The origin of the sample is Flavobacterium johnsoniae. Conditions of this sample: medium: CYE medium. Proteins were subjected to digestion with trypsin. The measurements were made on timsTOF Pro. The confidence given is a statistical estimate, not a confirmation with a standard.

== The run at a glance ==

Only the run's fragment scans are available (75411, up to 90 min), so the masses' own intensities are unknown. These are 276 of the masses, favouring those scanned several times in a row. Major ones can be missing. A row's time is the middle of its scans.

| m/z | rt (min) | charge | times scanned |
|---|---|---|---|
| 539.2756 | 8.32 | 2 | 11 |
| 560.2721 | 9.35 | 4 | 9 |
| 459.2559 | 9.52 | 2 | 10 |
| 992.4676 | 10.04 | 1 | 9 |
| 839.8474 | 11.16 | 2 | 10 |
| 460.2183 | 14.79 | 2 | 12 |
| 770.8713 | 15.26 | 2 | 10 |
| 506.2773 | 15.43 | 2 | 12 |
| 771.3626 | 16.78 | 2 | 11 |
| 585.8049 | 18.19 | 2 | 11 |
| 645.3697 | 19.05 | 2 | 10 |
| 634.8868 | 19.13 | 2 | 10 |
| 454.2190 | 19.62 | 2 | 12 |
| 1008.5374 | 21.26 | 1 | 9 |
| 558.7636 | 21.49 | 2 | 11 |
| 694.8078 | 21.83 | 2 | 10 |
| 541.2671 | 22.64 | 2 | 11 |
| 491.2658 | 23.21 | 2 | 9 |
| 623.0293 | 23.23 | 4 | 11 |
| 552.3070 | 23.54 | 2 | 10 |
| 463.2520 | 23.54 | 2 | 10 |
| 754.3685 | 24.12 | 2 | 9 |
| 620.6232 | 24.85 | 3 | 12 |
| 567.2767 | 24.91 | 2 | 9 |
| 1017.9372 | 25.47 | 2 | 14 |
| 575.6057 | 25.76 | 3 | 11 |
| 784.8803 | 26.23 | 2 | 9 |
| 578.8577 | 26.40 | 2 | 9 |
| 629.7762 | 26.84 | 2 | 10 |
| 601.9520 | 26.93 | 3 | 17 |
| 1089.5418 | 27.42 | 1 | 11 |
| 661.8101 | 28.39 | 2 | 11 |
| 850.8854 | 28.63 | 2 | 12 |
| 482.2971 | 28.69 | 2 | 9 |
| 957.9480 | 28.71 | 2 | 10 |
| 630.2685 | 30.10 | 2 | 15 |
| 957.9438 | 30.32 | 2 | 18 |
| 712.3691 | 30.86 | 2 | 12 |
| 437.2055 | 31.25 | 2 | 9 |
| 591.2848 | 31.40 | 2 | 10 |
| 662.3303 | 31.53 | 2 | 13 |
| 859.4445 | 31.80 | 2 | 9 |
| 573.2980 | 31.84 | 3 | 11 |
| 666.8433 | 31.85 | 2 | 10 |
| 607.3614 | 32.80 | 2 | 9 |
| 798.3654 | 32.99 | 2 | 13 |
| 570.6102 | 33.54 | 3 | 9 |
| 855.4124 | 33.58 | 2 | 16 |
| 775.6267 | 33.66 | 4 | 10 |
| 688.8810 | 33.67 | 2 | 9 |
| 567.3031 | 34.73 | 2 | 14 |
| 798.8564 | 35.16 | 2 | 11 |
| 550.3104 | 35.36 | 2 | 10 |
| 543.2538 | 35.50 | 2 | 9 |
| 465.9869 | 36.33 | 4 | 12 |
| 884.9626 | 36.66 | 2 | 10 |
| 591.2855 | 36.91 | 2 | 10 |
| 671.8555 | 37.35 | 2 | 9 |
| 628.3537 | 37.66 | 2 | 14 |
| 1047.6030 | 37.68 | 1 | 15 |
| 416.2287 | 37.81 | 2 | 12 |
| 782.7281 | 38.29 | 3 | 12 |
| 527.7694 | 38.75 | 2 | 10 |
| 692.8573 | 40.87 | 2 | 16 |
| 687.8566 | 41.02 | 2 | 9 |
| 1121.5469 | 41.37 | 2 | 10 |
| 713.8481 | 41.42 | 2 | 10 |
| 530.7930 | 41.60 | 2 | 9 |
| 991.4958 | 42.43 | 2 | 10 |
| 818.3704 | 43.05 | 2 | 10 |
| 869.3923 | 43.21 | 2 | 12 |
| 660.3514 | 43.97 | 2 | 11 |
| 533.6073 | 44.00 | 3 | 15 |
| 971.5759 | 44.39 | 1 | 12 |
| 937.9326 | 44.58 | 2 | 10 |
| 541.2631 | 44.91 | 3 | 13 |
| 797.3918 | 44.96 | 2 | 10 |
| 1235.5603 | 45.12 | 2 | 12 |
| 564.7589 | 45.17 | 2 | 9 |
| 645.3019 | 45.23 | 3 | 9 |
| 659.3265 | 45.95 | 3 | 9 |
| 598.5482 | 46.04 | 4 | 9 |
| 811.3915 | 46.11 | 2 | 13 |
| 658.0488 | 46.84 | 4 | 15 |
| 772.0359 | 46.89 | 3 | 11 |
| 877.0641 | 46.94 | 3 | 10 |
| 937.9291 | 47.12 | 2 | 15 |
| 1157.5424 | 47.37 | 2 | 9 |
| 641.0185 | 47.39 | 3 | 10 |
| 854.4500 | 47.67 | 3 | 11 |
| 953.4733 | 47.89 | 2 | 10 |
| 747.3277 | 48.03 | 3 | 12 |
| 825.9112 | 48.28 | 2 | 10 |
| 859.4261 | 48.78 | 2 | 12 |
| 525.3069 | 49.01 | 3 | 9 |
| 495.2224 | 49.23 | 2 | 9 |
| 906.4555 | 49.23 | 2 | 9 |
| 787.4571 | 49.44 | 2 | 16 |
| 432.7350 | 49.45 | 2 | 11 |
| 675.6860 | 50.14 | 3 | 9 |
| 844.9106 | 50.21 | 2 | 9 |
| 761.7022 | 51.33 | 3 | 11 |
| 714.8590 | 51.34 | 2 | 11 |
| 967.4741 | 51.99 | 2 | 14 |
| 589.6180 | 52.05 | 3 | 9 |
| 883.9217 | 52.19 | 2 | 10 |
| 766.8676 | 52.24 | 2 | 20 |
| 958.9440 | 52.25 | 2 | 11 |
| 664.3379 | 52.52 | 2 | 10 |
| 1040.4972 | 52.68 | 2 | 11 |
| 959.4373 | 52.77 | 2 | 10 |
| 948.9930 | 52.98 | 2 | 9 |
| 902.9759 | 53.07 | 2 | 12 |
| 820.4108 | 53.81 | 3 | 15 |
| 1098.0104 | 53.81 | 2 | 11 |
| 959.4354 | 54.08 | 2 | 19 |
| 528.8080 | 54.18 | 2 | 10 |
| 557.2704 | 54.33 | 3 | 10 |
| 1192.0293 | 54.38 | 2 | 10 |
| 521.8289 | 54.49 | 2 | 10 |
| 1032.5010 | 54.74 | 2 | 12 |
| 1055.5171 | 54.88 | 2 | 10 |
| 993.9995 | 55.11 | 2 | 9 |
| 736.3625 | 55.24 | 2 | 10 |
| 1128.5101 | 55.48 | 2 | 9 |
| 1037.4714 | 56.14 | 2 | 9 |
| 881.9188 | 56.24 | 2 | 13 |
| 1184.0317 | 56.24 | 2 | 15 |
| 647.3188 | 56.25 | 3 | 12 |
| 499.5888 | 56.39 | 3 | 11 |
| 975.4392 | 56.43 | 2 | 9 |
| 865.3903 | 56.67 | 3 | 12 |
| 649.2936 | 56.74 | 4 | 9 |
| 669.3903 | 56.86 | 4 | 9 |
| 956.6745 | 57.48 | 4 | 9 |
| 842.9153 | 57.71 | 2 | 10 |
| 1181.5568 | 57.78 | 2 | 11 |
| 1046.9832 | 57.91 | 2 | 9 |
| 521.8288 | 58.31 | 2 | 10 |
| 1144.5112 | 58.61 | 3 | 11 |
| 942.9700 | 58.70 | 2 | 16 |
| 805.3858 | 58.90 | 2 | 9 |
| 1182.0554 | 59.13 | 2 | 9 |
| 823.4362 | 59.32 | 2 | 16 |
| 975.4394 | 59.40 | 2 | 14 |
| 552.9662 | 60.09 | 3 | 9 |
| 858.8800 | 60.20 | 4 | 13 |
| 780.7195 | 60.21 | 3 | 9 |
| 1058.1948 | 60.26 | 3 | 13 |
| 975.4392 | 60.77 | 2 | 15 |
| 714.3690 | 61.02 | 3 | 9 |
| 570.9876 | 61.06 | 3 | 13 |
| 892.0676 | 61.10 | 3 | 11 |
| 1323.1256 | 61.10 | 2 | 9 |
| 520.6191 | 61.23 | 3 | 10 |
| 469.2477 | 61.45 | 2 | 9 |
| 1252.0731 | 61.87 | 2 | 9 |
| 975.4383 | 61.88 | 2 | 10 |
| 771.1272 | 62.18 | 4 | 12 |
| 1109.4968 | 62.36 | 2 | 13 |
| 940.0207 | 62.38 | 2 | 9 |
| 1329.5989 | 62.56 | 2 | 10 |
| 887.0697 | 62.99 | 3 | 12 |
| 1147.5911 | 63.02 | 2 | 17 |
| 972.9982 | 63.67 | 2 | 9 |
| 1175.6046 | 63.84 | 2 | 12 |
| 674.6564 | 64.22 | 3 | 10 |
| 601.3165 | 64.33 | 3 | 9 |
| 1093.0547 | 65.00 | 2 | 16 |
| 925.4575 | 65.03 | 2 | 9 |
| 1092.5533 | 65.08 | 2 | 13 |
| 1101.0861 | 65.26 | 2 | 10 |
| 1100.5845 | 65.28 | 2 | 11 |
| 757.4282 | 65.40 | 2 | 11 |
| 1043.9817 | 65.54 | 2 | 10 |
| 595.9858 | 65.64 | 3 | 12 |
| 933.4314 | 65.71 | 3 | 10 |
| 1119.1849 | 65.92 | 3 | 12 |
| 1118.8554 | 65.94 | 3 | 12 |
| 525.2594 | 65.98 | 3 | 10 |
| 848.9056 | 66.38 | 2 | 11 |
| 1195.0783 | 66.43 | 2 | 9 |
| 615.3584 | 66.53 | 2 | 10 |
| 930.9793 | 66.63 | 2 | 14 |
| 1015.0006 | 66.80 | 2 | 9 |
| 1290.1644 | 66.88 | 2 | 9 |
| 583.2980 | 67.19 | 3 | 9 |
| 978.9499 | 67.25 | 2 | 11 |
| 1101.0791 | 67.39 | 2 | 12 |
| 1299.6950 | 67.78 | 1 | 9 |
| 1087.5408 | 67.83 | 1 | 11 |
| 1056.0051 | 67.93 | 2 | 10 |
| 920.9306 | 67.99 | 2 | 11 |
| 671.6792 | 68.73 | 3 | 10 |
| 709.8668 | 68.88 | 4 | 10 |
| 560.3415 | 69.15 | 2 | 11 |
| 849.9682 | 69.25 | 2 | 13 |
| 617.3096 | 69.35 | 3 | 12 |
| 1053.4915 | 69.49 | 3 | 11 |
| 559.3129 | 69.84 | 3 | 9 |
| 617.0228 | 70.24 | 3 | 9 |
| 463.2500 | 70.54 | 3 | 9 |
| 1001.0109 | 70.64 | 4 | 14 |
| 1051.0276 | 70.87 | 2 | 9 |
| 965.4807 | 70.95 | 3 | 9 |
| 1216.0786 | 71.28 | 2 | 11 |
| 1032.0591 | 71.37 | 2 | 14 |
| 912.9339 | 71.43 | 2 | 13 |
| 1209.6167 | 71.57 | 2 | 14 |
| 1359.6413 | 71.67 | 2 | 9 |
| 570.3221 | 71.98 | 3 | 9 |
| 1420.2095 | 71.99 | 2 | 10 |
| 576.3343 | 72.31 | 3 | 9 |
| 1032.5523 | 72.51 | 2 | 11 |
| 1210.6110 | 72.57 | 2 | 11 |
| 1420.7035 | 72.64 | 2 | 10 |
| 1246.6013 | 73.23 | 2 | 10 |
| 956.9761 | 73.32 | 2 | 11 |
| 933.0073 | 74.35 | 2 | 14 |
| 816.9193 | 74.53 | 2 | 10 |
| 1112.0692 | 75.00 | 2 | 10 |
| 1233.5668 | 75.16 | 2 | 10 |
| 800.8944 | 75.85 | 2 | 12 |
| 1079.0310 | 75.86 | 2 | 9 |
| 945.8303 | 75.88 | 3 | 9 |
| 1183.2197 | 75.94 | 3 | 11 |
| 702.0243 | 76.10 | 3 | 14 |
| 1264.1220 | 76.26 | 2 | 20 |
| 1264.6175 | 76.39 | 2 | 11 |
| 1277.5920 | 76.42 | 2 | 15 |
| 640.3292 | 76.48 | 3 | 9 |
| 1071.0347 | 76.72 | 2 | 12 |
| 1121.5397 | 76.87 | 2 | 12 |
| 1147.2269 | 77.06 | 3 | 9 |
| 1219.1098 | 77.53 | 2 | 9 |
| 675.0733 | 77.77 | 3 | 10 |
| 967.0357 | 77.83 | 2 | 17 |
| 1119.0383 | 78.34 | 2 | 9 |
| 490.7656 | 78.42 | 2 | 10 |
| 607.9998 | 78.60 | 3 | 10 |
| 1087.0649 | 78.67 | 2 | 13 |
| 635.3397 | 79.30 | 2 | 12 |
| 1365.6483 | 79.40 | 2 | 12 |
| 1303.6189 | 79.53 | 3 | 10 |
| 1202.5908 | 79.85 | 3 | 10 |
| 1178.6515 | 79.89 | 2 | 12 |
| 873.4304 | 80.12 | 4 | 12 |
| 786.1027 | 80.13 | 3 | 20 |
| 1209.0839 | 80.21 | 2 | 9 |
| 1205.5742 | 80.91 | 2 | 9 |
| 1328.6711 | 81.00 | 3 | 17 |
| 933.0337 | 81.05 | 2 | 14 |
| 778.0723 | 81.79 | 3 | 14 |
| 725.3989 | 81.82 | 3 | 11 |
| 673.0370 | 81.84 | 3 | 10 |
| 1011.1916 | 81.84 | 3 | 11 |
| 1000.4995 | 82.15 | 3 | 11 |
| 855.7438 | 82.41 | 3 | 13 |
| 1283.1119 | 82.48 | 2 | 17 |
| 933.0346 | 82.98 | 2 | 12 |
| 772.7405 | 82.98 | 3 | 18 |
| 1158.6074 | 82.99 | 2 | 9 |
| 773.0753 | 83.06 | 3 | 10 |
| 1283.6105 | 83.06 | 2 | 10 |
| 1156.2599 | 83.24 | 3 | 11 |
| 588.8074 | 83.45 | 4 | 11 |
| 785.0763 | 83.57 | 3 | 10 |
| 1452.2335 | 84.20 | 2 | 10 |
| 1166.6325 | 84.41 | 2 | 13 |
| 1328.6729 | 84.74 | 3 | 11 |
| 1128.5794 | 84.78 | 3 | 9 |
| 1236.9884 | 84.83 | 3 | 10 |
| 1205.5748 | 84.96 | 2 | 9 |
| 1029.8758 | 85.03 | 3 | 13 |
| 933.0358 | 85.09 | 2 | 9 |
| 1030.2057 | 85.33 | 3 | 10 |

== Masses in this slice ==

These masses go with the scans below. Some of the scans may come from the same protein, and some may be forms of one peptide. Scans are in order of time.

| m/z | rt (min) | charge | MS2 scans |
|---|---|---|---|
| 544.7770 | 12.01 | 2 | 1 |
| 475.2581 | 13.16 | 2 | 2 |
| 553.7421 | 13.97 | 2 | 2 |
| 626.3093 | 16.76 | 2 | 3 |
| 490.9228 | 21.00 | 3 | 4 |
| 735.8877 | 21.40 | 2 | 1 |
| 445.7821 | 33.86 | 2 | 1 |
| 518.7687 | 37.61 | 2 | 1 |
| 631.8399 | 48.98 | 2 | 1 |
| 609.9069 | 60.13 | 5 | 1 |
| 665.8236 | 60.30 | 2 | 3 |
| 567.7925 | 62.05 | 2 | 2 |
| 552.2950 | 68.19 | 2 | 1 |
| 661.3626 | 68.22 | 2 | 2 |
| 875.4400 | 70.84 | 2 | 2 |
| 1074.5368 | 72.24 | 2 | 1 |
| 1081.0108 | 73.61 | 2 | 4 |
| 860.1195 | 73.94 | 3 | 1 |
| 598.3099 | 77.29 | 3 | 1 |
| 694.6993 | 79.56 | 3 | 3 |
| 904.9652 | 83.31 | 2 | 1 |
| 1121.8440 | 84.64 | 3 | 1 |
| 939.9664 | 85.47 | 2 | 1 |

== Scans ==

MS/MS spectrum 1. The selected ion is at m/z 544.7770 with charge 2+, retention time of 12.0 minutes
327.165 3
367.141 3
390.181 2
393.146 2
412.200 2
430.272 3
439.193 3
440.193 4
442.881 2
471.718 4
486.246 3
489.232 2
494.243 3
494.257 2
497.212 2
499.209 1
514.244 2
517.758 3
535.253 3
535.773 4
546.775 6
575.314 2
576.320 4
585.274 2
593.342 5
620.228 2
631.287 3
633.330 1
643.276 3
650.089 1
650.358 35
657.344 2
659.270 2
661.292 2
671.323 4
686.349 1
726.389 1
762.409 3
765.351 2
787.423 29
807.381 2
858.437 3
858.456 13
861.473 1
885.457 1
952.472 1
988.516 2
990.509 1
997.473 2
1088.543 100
Identified fragments: 430.272: y4+, 593.342: y5+, 650.358: y6+, 787.423: y7+, 858.456: y8+, 494.257: y9++, 439.193: b4+, 659.270: b6+, 576.320: y5-NH3+, 633.330: y6-NH3+, 535.773: precursor-H2O++, 1088.543: precursor+
Possible peptides:
  TEAHGYGVVR (confidence 0.99)

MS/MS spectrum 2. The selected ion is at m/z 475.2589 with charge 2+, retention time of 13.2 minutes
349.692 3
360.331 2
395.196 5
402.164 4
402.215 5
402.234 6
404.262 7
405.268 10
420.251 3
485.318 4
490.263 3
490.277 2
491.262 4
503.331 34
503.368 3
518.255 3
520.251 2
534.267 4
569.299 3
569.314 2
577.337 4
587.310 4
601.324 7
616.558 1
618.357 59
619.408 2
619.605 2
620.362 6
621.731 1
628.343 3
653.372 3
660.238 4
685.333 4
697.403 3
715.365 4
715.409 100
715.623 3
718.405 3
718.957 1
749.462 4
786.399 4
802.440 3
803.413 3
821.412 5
Identified fragments: 404.262: y3+, 503.331: y4+, 618.357: y5+, 715.409: y6+, 802.440: y7+, 485.318: y4-H2O+, 697.403: y6-H2O+, 349.692: y6-NH3++
Possible peptides:
  FSPDVTRK (confidence 0.99)

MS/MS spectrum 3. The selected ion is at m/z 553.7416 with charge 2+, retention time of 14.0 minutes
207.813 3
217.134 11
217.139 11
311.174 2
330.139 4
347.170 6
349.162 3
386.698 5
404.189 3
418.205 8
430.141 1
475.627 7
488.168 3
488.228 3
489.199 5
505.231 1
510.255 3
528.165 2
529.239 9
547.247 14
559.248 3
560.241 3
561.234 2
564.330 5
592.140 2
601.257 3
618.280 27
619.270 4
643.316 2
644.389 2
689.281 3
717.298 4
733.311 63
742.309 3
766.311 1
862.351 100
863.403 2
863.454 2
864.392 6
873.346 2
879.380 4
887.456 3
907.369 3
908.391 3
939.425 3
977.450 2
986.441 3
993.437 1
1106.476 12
Identified fragments: 347.170: y3+, 418.205: y4+, 547.247: y5+, 618.280: y6+, 733.311: y7+, 862.351: y8+, 488.228: y9++, 489.199: b4+, 560.241: b5+, 689.281: b6+, 330.139: y3-NH3+, 529.239: y5-H2O+, 601.257: y6-NH3+, 742.309: b7-H2O+, 217.139: a2+, 1106.476: precursor+
Possible peptides:
  MIEDAEADGR (confidence 0.99)

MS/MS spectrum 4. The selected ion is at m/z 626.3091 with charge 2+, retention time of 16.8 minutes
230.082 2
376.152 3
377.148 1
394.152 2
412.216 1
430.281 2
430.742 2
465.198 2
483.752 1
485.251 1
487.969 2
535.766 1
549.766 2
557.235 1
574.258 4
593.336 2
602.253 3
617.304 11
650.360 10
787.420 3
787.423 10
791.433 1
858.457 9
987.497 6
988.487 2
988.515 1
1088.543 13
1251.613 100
Relative to scan 1, the neutral mass is about 163.06 Da heavier. Recurring here: that scan's y4+, y5+, y6+, y7+ and y8+. Shifted by that mass: that scan's b4+ to 602.253 (b5+ here).
Identified fragments: 430.281: y4+, 593.336: y5+, 650.360: y6+, 787.420: y7+, 858.457: y8+, 987.497: y9+, 1088.543: y10+, 465.198: b4+, 602.253: b5+, 485.251: y9-H2O++, 535.766: y10-H2O++, 376.152: b3-H2O+, 574.258: a5+, 617.304: precursor-H2O++, 1251.613: precursor+
Possible peptides:
  YTEAHGYGVVR (confidence 0.99)

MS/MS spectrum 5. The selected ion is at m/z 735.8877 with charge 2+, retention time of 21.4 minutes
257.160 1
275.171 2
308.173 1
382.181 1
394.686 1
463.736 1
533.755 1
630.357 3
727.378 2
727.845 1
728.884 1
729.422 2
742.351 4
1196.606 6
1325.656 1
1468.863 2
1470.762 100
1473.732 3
Identified fragments: 275.171: y2+, 630.357: y6+, 729.422: y7+, 742.351: b7+, 1196.606: b12+, 257.160: y2-H2O+, 1325.656: y12-NH3+, 382.181: b4-NH3+, 533.755: b11-NH3++, 727.378: precursor-NH3++, 1470.762: precursor+
Possible peptides:
  AGNRVEDVGNAIQK (confidence 0.60)

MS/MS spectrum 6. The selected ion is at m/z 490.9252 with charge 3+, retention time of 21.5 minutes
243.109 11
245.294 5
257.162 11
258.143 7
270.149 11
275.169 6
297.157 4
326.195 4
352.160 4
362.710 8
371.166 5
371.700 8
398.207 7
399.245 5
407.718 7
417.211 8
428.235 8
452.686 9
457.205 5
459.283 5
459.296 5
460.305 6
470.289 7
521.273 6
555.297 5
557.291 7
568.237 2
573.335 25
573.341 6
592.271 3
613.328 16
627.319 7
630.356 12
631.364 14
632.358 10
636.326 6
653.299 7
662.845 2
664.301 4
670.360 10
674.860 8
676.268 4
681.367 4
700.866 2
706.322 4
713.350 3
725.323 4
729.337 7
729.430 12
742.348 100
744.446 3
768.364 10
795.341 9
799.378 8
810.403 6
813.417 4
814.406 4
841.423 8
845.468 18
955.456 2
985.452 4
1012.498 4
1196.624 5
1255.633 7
Identified fragments: 275.169: y2+, 459.296: y4+, 573.335: y5+, 630.356: y6+, 729.430: y7+, 243.109: b3+, 627.319: b6+, 742.348: b7+, 841.423: b8+, 1012.498: b10+, 1196.624: b12+, 662.845: b13++, 257.162: y2-H2O+, 258.143: y2-NH3+, 613.328: y6-NH3+, 725.323: b7-NH3+
Possible peptides:
  AGNRVEDVGNAIQK (confidence 0.99)

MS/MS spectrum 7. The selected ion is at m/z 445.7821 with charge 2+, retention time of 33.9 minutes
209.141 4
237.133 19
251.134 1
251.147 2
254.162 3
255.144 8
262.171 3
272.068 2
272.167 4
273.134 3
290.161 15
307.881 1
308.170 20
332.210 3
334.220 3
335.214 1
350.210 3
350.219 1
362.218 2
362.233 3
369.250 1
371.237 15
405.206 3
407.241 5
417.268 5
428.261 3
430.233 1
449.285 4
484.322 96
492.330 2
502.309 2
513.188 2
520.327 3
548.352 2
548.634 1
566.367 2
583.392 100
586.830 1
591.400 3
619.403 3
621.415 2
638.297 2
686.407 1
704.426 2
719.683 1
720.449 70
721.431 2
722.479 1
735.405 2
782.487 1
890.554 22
Identified fragments: 272.167: y2+, 371.237: y3+, 484.322: y4+, 583.392: y5+, 720.449: y6+, 417.268: y7++, 308.170: b3+, 407.241: b4+, 520.327: b5+, 619.403: b6+, 254.162: y2-H2O+, 255.144: y2-NH3+, 566.367: y5-NH3+, 290.161: b3-H2O+, 502.309: b5-H2O+, 492.330: a5+, 890.554: precursor+, 209.141: int. HV-CO, 237.133: int. HV, 350.219: int. IHV, 449.285: int. HVLV
Possible peptides:
  GIHVLVPR (confidence 0.99)

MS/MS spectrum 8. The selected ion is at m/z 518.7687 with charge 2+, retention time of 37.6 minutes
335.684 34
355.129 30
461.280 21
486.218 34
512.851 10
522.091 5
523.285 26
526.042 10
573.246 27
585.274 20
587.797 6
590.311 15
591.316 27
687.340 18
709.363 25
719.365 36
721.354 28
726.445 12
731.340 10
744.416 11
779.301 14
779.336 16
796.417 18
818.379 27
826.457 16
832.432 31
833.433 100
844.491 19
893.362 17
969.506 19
Identified fragments: 461.280: y4+, 590.311: y5+, 719.365: y6+, 832.432: y7+
Possible peptides:
  GFLEENVTK (confidence 0.99)

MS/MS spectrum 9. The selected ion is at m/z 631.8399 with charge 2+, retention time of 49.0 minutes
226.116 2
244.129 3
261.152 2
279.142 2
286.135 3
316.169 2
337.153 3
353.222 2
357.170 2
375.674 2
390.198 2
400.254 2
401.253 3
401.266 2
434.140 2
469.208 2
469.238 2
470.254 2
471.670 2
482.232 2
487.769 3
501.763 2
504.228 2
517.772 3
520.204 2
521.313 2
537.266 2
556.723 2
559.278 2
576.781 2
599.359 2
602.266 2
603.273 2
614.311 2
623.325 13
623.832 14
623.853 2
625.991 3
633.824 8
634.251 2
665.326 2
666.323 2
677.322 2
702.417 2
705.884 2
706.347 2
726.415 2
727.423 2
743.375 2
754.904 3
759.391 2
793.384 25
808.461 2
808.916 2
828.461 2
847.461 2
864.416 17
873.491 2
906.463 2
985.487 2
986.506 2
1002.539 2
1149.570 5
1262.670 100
Identified fragments: 261.152: y2+, 390.198: y3+, 537.266: y4+, 665.326: y5+, 793.384: y6+, 906.463: y7+, 244.129: b2+, 726.415: b6+, 873.491: b7+, 1002.539: b8+, 501.763: b8++, 559.278: y9-NH3++, 226.116: b2-H2O+, 985.487: b8-NH3+, 623.325: precursor-NH3++, 1262.670: precursor+, 623.832: precursor-NH3++ 13C
Possible peptides:
  KDLLQQFENK (confidence 0.99)

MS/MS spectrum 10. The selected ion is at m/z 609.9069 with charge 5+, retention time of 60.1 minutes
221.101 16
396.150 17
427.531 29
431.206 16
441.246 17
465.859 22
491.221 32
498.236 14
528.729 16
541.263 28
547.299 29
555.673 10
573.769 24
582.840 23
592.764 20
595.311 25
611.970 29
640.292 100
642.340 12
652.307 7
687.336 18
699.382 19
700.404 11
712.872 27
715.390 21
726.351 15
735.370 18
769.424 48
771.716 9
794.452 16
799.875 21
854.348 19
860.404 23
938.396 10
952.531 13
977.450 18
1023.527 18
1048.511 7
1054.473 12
Identified fragments: 1054.473: y10+, 640.292: y12++, 541.263: y15+++, 396.150: b3+, 712.872: b12++, 769.424: b13++, 491.221: b4-H2O+
Possible peptides:
  EEHIPILIHVNELTQPQGHSTSGSHER (confidence 0.60)

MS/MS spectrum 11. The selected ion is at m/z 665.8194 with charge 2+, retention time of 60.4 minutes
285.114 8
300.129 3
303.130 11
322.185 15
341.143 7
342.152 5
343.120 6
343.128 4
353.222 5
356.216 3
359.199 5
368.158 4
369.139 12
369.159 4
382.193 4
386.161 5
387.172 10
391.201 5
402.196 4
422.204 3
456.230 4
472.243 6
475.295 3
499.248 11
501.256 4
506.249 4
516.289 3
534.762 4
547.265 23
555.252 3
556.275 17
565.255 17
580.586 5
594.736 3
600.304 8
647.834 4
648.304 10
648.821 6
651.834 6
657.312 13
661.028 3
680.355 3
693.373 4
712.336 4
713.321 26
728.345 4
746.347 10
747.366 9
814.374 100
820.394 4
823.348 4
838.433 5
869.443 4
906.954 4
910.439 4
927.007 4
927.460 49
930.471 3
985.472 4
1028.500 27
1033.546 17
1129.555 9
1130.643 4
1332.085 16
Identified fragments: 322.185: y2+, 713.321: y5+, 814.374: y6+, 927.460: y7+, 1028.500: y8+, 1129.555: y9+, 303.130: b3+, 910.439: y7-NH3+, 506.249: y8-NH3++, 556.275: y9-H2O++, 285.114: b3-H2O+, 386.161: b4-H2O+, 499.248: b5-H2O+, 600.304: b6-H2O+, 747.366: b7-H2O+, 657.312: precursor-NH3++
Possible peptides:
  SNTTLTFEDFR (confidence 0.99)

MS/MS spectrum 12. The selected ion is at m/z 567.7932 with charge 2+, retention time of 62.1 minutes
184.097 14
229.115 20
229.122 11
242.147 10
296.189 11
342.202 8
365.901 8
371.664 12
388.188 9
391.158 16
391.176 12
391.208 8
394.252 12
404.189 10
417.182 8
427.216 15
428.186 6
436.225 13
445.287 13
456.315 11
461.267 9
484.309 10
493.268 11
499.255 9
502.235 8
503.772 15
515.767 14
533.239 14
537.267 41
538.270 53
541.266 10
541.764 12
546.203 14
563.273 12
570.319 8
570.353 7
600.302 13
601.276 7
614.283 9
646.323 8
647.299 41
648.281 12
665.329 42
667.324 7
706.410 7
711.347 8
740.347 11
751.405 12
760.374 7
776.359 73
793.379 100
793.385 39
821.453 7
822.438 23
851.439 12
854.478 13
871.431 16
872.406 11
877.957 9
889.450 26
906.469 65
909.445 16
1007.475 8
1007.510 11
Compared with scan 9, the neutral mass is about 128.09 Da lighter. The peaks in common include that scan's y4+, y5+, y6+ and y7+.
Identified fragments: 537.267: y4+, 665.329: y5+, 793.385: y6+, 906.469: y7+, 342.202: b3+, 776.359: y6-NH3+, 388.188: y6-H2O++, 889.450: y7-NH3+, 533.239: int. QQFE
Possible peptides:
  DLLQQFENK (confidence 0.99)

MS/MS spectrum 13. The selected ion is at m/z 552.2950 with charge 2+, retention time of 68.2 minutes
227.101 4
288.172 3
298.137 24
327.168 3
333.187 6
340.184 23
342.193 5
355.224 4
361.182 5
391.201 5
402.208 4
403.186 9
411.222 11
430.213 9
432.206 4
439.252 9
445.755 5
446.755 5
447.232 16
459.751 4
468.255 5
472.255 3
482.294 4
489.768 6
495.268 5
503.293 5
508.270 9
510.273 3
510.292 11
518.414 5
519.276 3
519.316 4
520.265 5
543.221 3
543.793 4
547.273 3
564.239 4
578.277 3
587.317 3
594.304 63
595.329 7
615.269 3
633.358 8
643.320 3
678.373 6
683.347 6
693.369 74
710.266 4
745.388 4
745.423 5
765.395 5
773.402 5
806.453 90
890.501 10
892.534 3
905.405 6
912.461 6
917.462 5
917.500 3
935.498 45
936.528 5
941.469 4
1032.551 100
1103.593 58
Identified fragments: 333.187: y2+, 447.232: y3+, 594.304: y4+, 693.369: y5+, 806.453: y6+, 935.498: y7+, 468.255: y7++, 1032.551: y8+, 298.137: b3+, 411.222: b4+, 510.292: b5+, 430.213: y3-NH3+, 917.500: y7-H2O+, 508.270: y8-NH3++, 482.294: a5+, 543.793: precursor-NH3++, 227.101: int. PE, 340.184: int. PEI, 439.252: int. PEIV
Possible peptides:
  APEIVFNWK (confidence 0.99)

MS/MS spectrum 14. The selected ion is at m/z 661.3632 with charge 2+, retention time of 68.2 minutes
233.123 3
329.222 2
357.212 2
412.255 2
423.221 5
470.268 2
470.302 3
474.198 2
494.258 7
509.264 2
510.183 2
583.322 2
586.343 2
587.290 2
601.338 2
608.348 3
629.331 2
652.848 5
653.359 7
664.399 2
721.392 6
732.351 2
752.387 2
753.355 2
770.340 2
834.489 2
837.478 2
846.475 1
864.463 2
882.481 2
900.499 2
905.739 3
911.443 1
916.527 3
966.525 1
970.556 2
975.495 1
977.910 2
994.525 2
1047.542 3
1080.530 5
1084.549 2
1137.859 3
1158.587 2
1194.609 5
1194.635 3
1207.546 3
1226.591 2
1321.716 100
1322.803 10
Identified fragments: 423.221: y3+, 494.258: y4+, 721.392: y6+, 834.489: y7+, 1080.530: y9+, 357.212: b3+, 601.338: b5+, 583.322: b5-H2O+, 882.481: b8-NH3+, 1158.587: b10-NH3+, 329.222: a3+, 652.848: precursor-NH3++, 1321.716: precursor+
Possible peptides:
  KLDMLNLAFEK (confidence 0.99)

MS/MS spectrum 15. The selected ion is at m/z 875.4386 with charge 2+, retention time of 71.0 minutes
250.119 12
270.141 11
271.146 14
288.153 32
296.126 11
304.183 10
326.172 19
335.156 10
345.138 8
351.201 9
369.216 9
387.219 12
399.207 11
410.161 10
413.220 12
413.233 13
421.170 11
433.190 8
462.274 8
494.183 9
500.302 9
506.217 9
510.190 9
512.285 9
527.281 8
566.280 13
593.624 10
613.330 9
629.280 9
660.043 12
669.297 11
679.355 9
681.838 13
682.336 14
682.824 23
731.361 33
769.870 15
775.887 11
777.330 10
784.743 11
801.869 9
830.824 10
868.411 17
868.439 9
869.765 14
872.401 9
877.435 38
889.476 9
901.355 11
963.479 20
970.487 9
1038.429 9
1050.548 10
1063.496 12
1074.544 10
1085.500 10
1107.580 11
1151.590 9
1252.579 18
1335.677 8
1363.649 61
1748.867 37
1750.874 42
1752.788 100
Identified fragments: 963.479: y8+, 413.233: b4+, 527.281: b5+
Possible peptides:
  LVAENM[+15.9949]IPFEEINSK (confidence 0.60)

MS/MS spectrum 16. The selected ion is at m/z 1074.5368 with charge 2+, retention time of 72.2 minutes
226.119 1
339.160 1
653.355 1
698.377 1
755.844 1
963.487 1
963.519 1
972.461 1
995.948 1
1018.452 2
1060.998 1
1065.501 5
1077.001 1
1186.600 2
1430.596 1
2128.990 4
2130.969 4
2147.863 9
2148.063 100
Identified fragments: 963.487: y8+, 698.377: b7+, 2148.063: precursor+
Possible peptides:
  DGNKLVAENMIPFEEINSK (confidence 0.60)

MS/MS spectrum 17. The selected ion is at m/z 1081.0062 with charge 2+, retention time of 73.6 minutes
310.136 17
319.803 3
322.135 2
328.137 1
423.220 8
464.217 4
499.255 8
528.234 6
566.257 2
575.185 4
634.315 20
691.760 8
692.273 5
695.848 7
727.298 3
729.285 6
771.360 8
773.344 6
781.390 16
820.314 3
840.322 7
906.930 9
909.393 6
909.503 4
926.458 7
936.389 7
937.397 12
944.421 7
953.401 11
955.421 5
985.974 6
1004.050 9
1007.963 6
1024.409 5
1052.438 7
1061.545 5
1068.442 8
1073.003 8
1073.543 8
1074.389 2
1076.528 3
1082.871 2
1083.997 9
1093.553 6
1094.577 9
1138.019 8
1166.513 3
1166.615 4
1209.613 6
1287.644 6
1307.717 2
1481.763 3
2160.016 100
Identified fragments: 310.136: y2+, 423.220: y3+, 634.315: y5+, 781.390: y6+, 1093.553: y9+, 1068.442: b9+, 1007.963: b17++, 1076.528: y9-NH3+, 936.389: b8-H2O+
Possible peptides:
  VYSMMNEVNPSKFPNLYQ (confidence 0.90)

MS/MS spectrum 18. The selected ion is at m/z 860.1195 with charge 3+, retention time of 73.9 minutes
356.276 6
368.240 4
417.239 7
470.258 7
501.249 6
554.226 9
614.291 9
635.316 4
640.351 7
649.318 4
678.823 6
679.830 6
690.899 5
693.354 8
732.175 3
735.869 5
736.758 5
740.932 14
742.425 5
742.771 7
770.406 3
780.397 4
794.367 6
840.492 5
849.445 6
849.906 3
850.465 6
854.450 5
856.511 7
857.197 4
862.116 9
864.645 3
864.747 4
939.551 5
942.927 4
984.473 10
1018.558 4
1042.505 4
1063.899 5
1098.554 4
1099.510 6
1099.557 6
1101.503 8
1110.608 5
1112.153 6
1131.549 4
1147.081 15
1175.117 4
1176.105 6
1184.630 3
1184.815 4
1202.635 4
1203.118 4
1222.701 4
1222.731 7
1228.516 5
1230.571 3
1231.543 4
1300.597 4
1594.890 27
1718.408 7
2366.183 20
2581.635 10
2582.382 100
Identified fragments: 417.239: y3+, 693.354: y5+, 780.397: y6+, 984.473: y8+, 1099.510: y9+, 678.823: y11++, 1098.554: y19++, 2366.183: y21+, 470.258: b9++, 1222.701: b12+, 1594.890: b15+, 1202.635: b22++, 854.450: precursor-NH3+++
Possible peptides:
  VIGIIDRDGGLIKEDGFSFEEIR (confidence 0.90)

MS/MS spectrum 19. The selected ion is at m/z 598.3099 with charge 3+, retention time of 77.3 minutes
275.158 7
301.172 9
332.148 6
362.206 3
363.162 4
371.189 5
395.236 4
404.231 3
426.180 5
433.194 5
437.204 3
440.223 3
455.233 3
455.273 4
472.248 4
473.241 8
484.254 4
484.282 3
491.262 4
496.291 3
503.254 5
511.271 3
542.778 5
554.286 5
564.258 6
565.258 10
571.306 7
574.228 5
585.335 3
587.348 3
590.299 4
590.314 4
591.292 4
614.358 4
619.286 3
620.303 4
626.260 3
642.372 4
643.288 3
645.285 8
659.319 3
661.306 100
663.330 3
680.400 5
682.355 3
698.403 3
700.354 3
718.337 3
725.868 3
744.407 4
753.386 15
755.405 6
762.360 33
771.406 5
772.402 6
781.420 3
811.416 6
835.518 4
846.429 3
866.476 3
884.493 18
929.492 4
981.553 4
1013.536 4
Identified fragments: 404.231: y4+, 564.258: y5+, 661.306: y6+, 762.360: y7+, 771.406: b7+, 884.493: b8+, 496.291: b4-H2O+, 866.476: b8-H2O+, 362.206: int. IFT
Possible peptides:
  IWTIGAEIFTPC[+57.0215]AASR (confidence 0.90)

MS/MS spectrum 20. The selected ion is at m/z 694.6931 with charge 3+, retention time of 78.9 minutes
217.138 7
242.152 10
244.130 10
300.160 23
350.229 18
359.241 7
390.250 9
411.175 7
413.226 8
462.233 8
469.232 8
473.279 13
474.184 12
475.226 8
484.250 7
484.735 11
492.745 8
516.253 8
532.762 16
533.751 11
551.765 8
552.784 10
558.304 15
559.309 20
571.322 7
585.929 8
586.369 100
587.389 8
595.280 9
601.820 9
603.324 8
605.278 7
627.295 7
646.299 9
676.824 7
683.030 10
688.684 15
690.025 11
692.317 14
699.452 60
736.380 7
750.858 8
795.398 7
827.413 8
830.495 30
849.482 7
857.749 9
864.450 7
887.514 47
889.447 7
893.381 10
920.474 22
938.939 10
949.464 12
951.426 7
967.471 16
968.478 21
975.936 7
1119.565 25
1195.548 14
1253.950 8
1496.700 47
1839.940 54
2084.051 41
Identified fragments: 359.241: y3+, 473.279: y4+, 586.369: y5+, 699.452: y6+, 350.229: y6++, 830.495: y7+, 887.514: y8+, 558.304: y10++, 601.820: y11++, 1839.940: y17+, 920.474: y17++, 300.160: b3+, 736.380: b6+, 967.471: b9+, 532.762: b10++, 1195.548: b11+, 692.317: b13++, 1496.700: b14+, 949.464: b9-H2O+, 475.226: b9-H2O++, 688.684: precursor-H2O+++, 411.175: int. WHS
Possible peptides:
  LEGIWHSGSPMGMIINAIR (confidence 0.99)

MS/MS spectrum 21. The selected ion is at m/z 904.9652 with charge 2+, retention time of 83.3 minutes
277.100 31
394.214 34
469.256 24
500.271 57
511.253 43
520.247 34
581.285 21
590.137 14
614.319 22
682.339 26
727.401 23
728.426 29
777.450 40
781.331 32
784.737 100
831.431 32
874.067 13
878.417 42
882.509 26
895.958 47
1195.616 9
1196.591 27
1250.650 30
Identified fragments: none made
Possible peptides: not identified

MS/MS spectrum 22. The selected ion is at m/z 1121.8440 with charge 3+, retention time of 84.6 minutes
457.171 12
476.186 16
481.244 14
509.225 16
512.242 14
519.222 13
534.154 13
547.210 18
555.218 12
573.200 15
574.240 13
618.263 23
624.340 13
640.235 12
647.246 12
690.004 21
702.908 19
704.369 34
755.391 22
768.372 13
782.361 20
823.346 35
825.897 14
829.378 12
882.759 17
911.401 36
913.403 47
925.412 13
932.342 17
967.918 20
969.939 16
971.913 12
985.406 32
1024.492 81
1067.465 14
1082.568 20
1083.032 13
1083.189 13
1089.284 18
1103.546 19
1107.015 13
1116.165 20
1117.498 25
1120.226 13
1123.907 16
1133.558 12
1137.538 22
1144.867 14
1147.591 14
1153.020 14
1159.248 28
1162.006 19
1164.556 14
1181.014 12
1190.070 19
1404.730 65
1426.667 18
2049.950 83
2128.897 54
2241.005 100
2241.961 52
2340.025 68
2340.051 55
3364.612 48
Identified fragments: 782.361: y6+, 911.401: y7+, 1024.492: y8+, 1404.730: y12+, 1190.070: y20++, 476.186: b4+, 547.210: b5+, 618.263: b6+, 985.406: b9+, 1426.667: b13+, 2241.005: b20+, 2340.051: b21+, 519.222: a5+, 1116.165: precursor-NH3+++, 534.154: int. EC[+57.0215]DE
Possible peptides:
  DMTQAAGFYNTLLEC[+57.0215]DEPALVIEC[+57.0215]LNGYR (confidence 0.90)

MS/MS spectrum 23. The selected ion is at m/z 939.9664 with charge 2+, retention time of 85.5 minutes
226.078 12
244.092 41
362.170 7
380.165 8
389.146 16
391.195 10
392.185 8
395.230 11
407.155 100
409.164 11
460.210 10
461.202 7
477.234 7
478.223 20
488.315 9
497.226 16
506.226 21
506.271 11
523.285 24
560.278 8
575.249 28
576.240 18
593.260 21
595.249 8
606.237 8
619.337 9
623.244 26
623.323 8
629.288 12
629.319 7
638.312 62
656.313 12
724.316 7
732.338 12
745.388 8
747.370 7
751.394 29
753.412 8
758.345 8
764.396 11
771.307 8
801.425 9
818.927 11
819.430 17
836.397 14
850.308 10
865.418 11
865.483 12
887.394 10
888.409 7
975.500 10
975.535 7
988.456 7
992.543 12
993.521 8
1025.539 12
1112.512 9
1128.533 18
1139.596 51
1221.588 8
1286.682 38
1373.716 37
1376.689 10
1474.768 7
Identified fragments: 395.230: y3+, 523.285: y4+, 638.312: y5+, 751.394: y6+, 992.543: y8+, 1139.596: y9+, 1286.682: y10+, 1373.716: y11+, 244.092: b2+, 407.155: b3+, 506.226: b4+, 593.260: b5+, 887.394: b7+, 1128.533: b9+, 506.271: y4-NH3+, 975.500: y8-NH3+, 226.078: b2-H2O+, 389.146: b3-H2O+, 575.249: b5-H2O+, 576.240: b5-NH3+, 391.195: int. QYV
Possible peptides:
  DQYVSFFQLLDQFTK (confidence 0.99)

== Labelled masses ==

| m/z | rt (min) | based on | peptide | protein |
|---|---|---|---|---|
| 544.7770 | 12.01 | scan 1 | TEAHGYGVVR | map |
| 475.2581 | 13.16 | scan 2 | FSPDVTRK | Glu/Leu/Phe/Val dehydrogenase, C terminal (A5FMS4) |
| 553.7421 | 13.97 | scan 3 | MIEDAEADGR | Cystathionine beta-synthase (A0A1M5U9R4) |
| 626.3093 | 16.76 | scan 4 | YTEAHGYGVVR | map |
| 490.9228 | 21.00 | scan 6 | AGNRVEDVGNAIQK | map |
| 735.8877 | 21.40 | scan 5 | AGNRVEDVGNAIQK (uncertain) | map, if the peptide is right |
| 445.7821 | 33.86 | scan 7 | GIHVLVPR | 3-methyl-2-oxobutanoate dehydrogenase (2-methylpropanoyl-transferring) (A5FBA2) |
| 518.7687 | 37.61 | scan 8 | GFLEENVTK | Cystathionine beta-synthase (A0A1M5U9R4) |
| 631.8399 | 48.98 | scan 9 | KDLLQQFENK | Glu/Leu/Phe/Val dehydrogenase, C terminal (A5FMS4) |
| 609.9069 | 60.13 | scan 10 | EEHIPILIHVNELTQPQGHSTSGSHER (uncertain) | 3-methyl-2-oxobutanoate dehydrogenase (2-methylpropanoyl-transferring) (A5FBA2), if the peptide is right |
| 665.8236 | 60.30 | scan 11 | SNTTLTFEDFR | 3-methyl-2-oxobutanoate dehydrogenase (2-methylpropanoyl-transferring) (A5FBA2) |
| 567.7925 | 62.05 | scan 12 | DLLQQFENK | Glu/Leu/Phe/Val dehydrogenase, C terminal (A5FMS4) |
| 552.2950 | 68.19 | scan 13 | APEIVFNWK | Glu/Leu/Phe/Val dehydrogenase, C terminal (A5FMS4) |
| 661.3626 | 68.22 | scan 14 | KLDMLNLAFEK | Uncharacterized protein (A5FBW9) |
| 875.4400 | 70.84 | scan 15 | LVAENM[+15.9949]IPFEEINSK (uncertain) | Glu/Leu/Phe/Val dehydrogenase, C terminal (A5FMS4), if the peptide is right |
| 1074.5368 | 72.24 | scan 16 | DGNKLVAENMIPFEEINSK (uncertain) | Glu/Leu/Phe/Val dehydrogenase, C terminal (A5FMS4), if the peptide is right |
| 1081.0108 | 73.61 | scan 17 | VYSMMNEVNPSKFPNLYQ | 3-methyl-2-oxobutanoate dehydrogenase (2-methylpropanoyl-transferring) (A5FBA2) |
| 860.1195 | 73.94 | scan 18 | VIGIIDRDGGLIKEDGFSFEEIR | Glu/Leu/Phe/Val dehydrogenase, C terminal (A5FMS4) |
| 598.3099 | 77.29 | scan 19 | IWTIGAEIFTPC[+57.0215]AASR | Glu/Leu/Phe/Val dehydrogenase, C terminal (A5FMS4) |
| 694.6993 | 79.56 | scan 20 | LEGIWHSGSPMGMIINAIR | 3-methyl-2-oxobutanoate dehydrogenase (2-methylpropanoyl-transferring) (A5FBA2) |
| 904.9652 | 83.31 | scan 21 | unknown | - |
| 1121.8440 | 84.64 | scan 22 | DMTQAAGFYNTLLEC[+57.0215]DEPALVIEC[+57.0215]LNGYR | 3-methyl-2-oxobutanoate dehydrogenase (2-methylpropanoyl-transferring) (A5FBA2) |
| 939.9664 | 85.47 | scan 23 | DQYVSFFQLLDQFTK | Uncharacterized protein (A5FBW9) |

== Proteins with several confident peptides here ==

- Scans 1, 4 and 6: 3 peptides of Methionine aminopeptidase (map, A0A1M5FWJ4). These scans cover residues 147-171 of its 280 residues. Scan 5 may belong here too.
- Scans 2, 9, 12, 13, 18 and 19: 6 peptides of Glu/Leu/Phe/Val dehydrogenase, C terminal (Fjoh_0457, A5FMS4). These scans cover residues 2-20, 170-177, 232-254 and 280-295 of its 408 residues. Scans 15 and 16 may belong here too.
- Scans 3 and 8: 2 peptides of Cystathionine beta-synthase (SAMN05444388_11363, A0A1M5U9R4). These scans cover residues 51-60 and 323-331 of its 453 residues.
- Scans 7, 11, 17, 20 and 22: 5 peptides of 3-methyl-2-oxobutanoate dehydrogenase (2-methylpropanoyl-transferring) (Fjoh_4512, A5FBA2). These scans cover residues 6-16, 587-642 and 787-804 of its 804 residues. Scan 10 may belong here too.
- Scans 14 and 23: 2 peptides of Uncharacterized protein (Fjoh_4288, A5FBW9). These scans cover residues 92-106 and 179-189 of its 245 residues.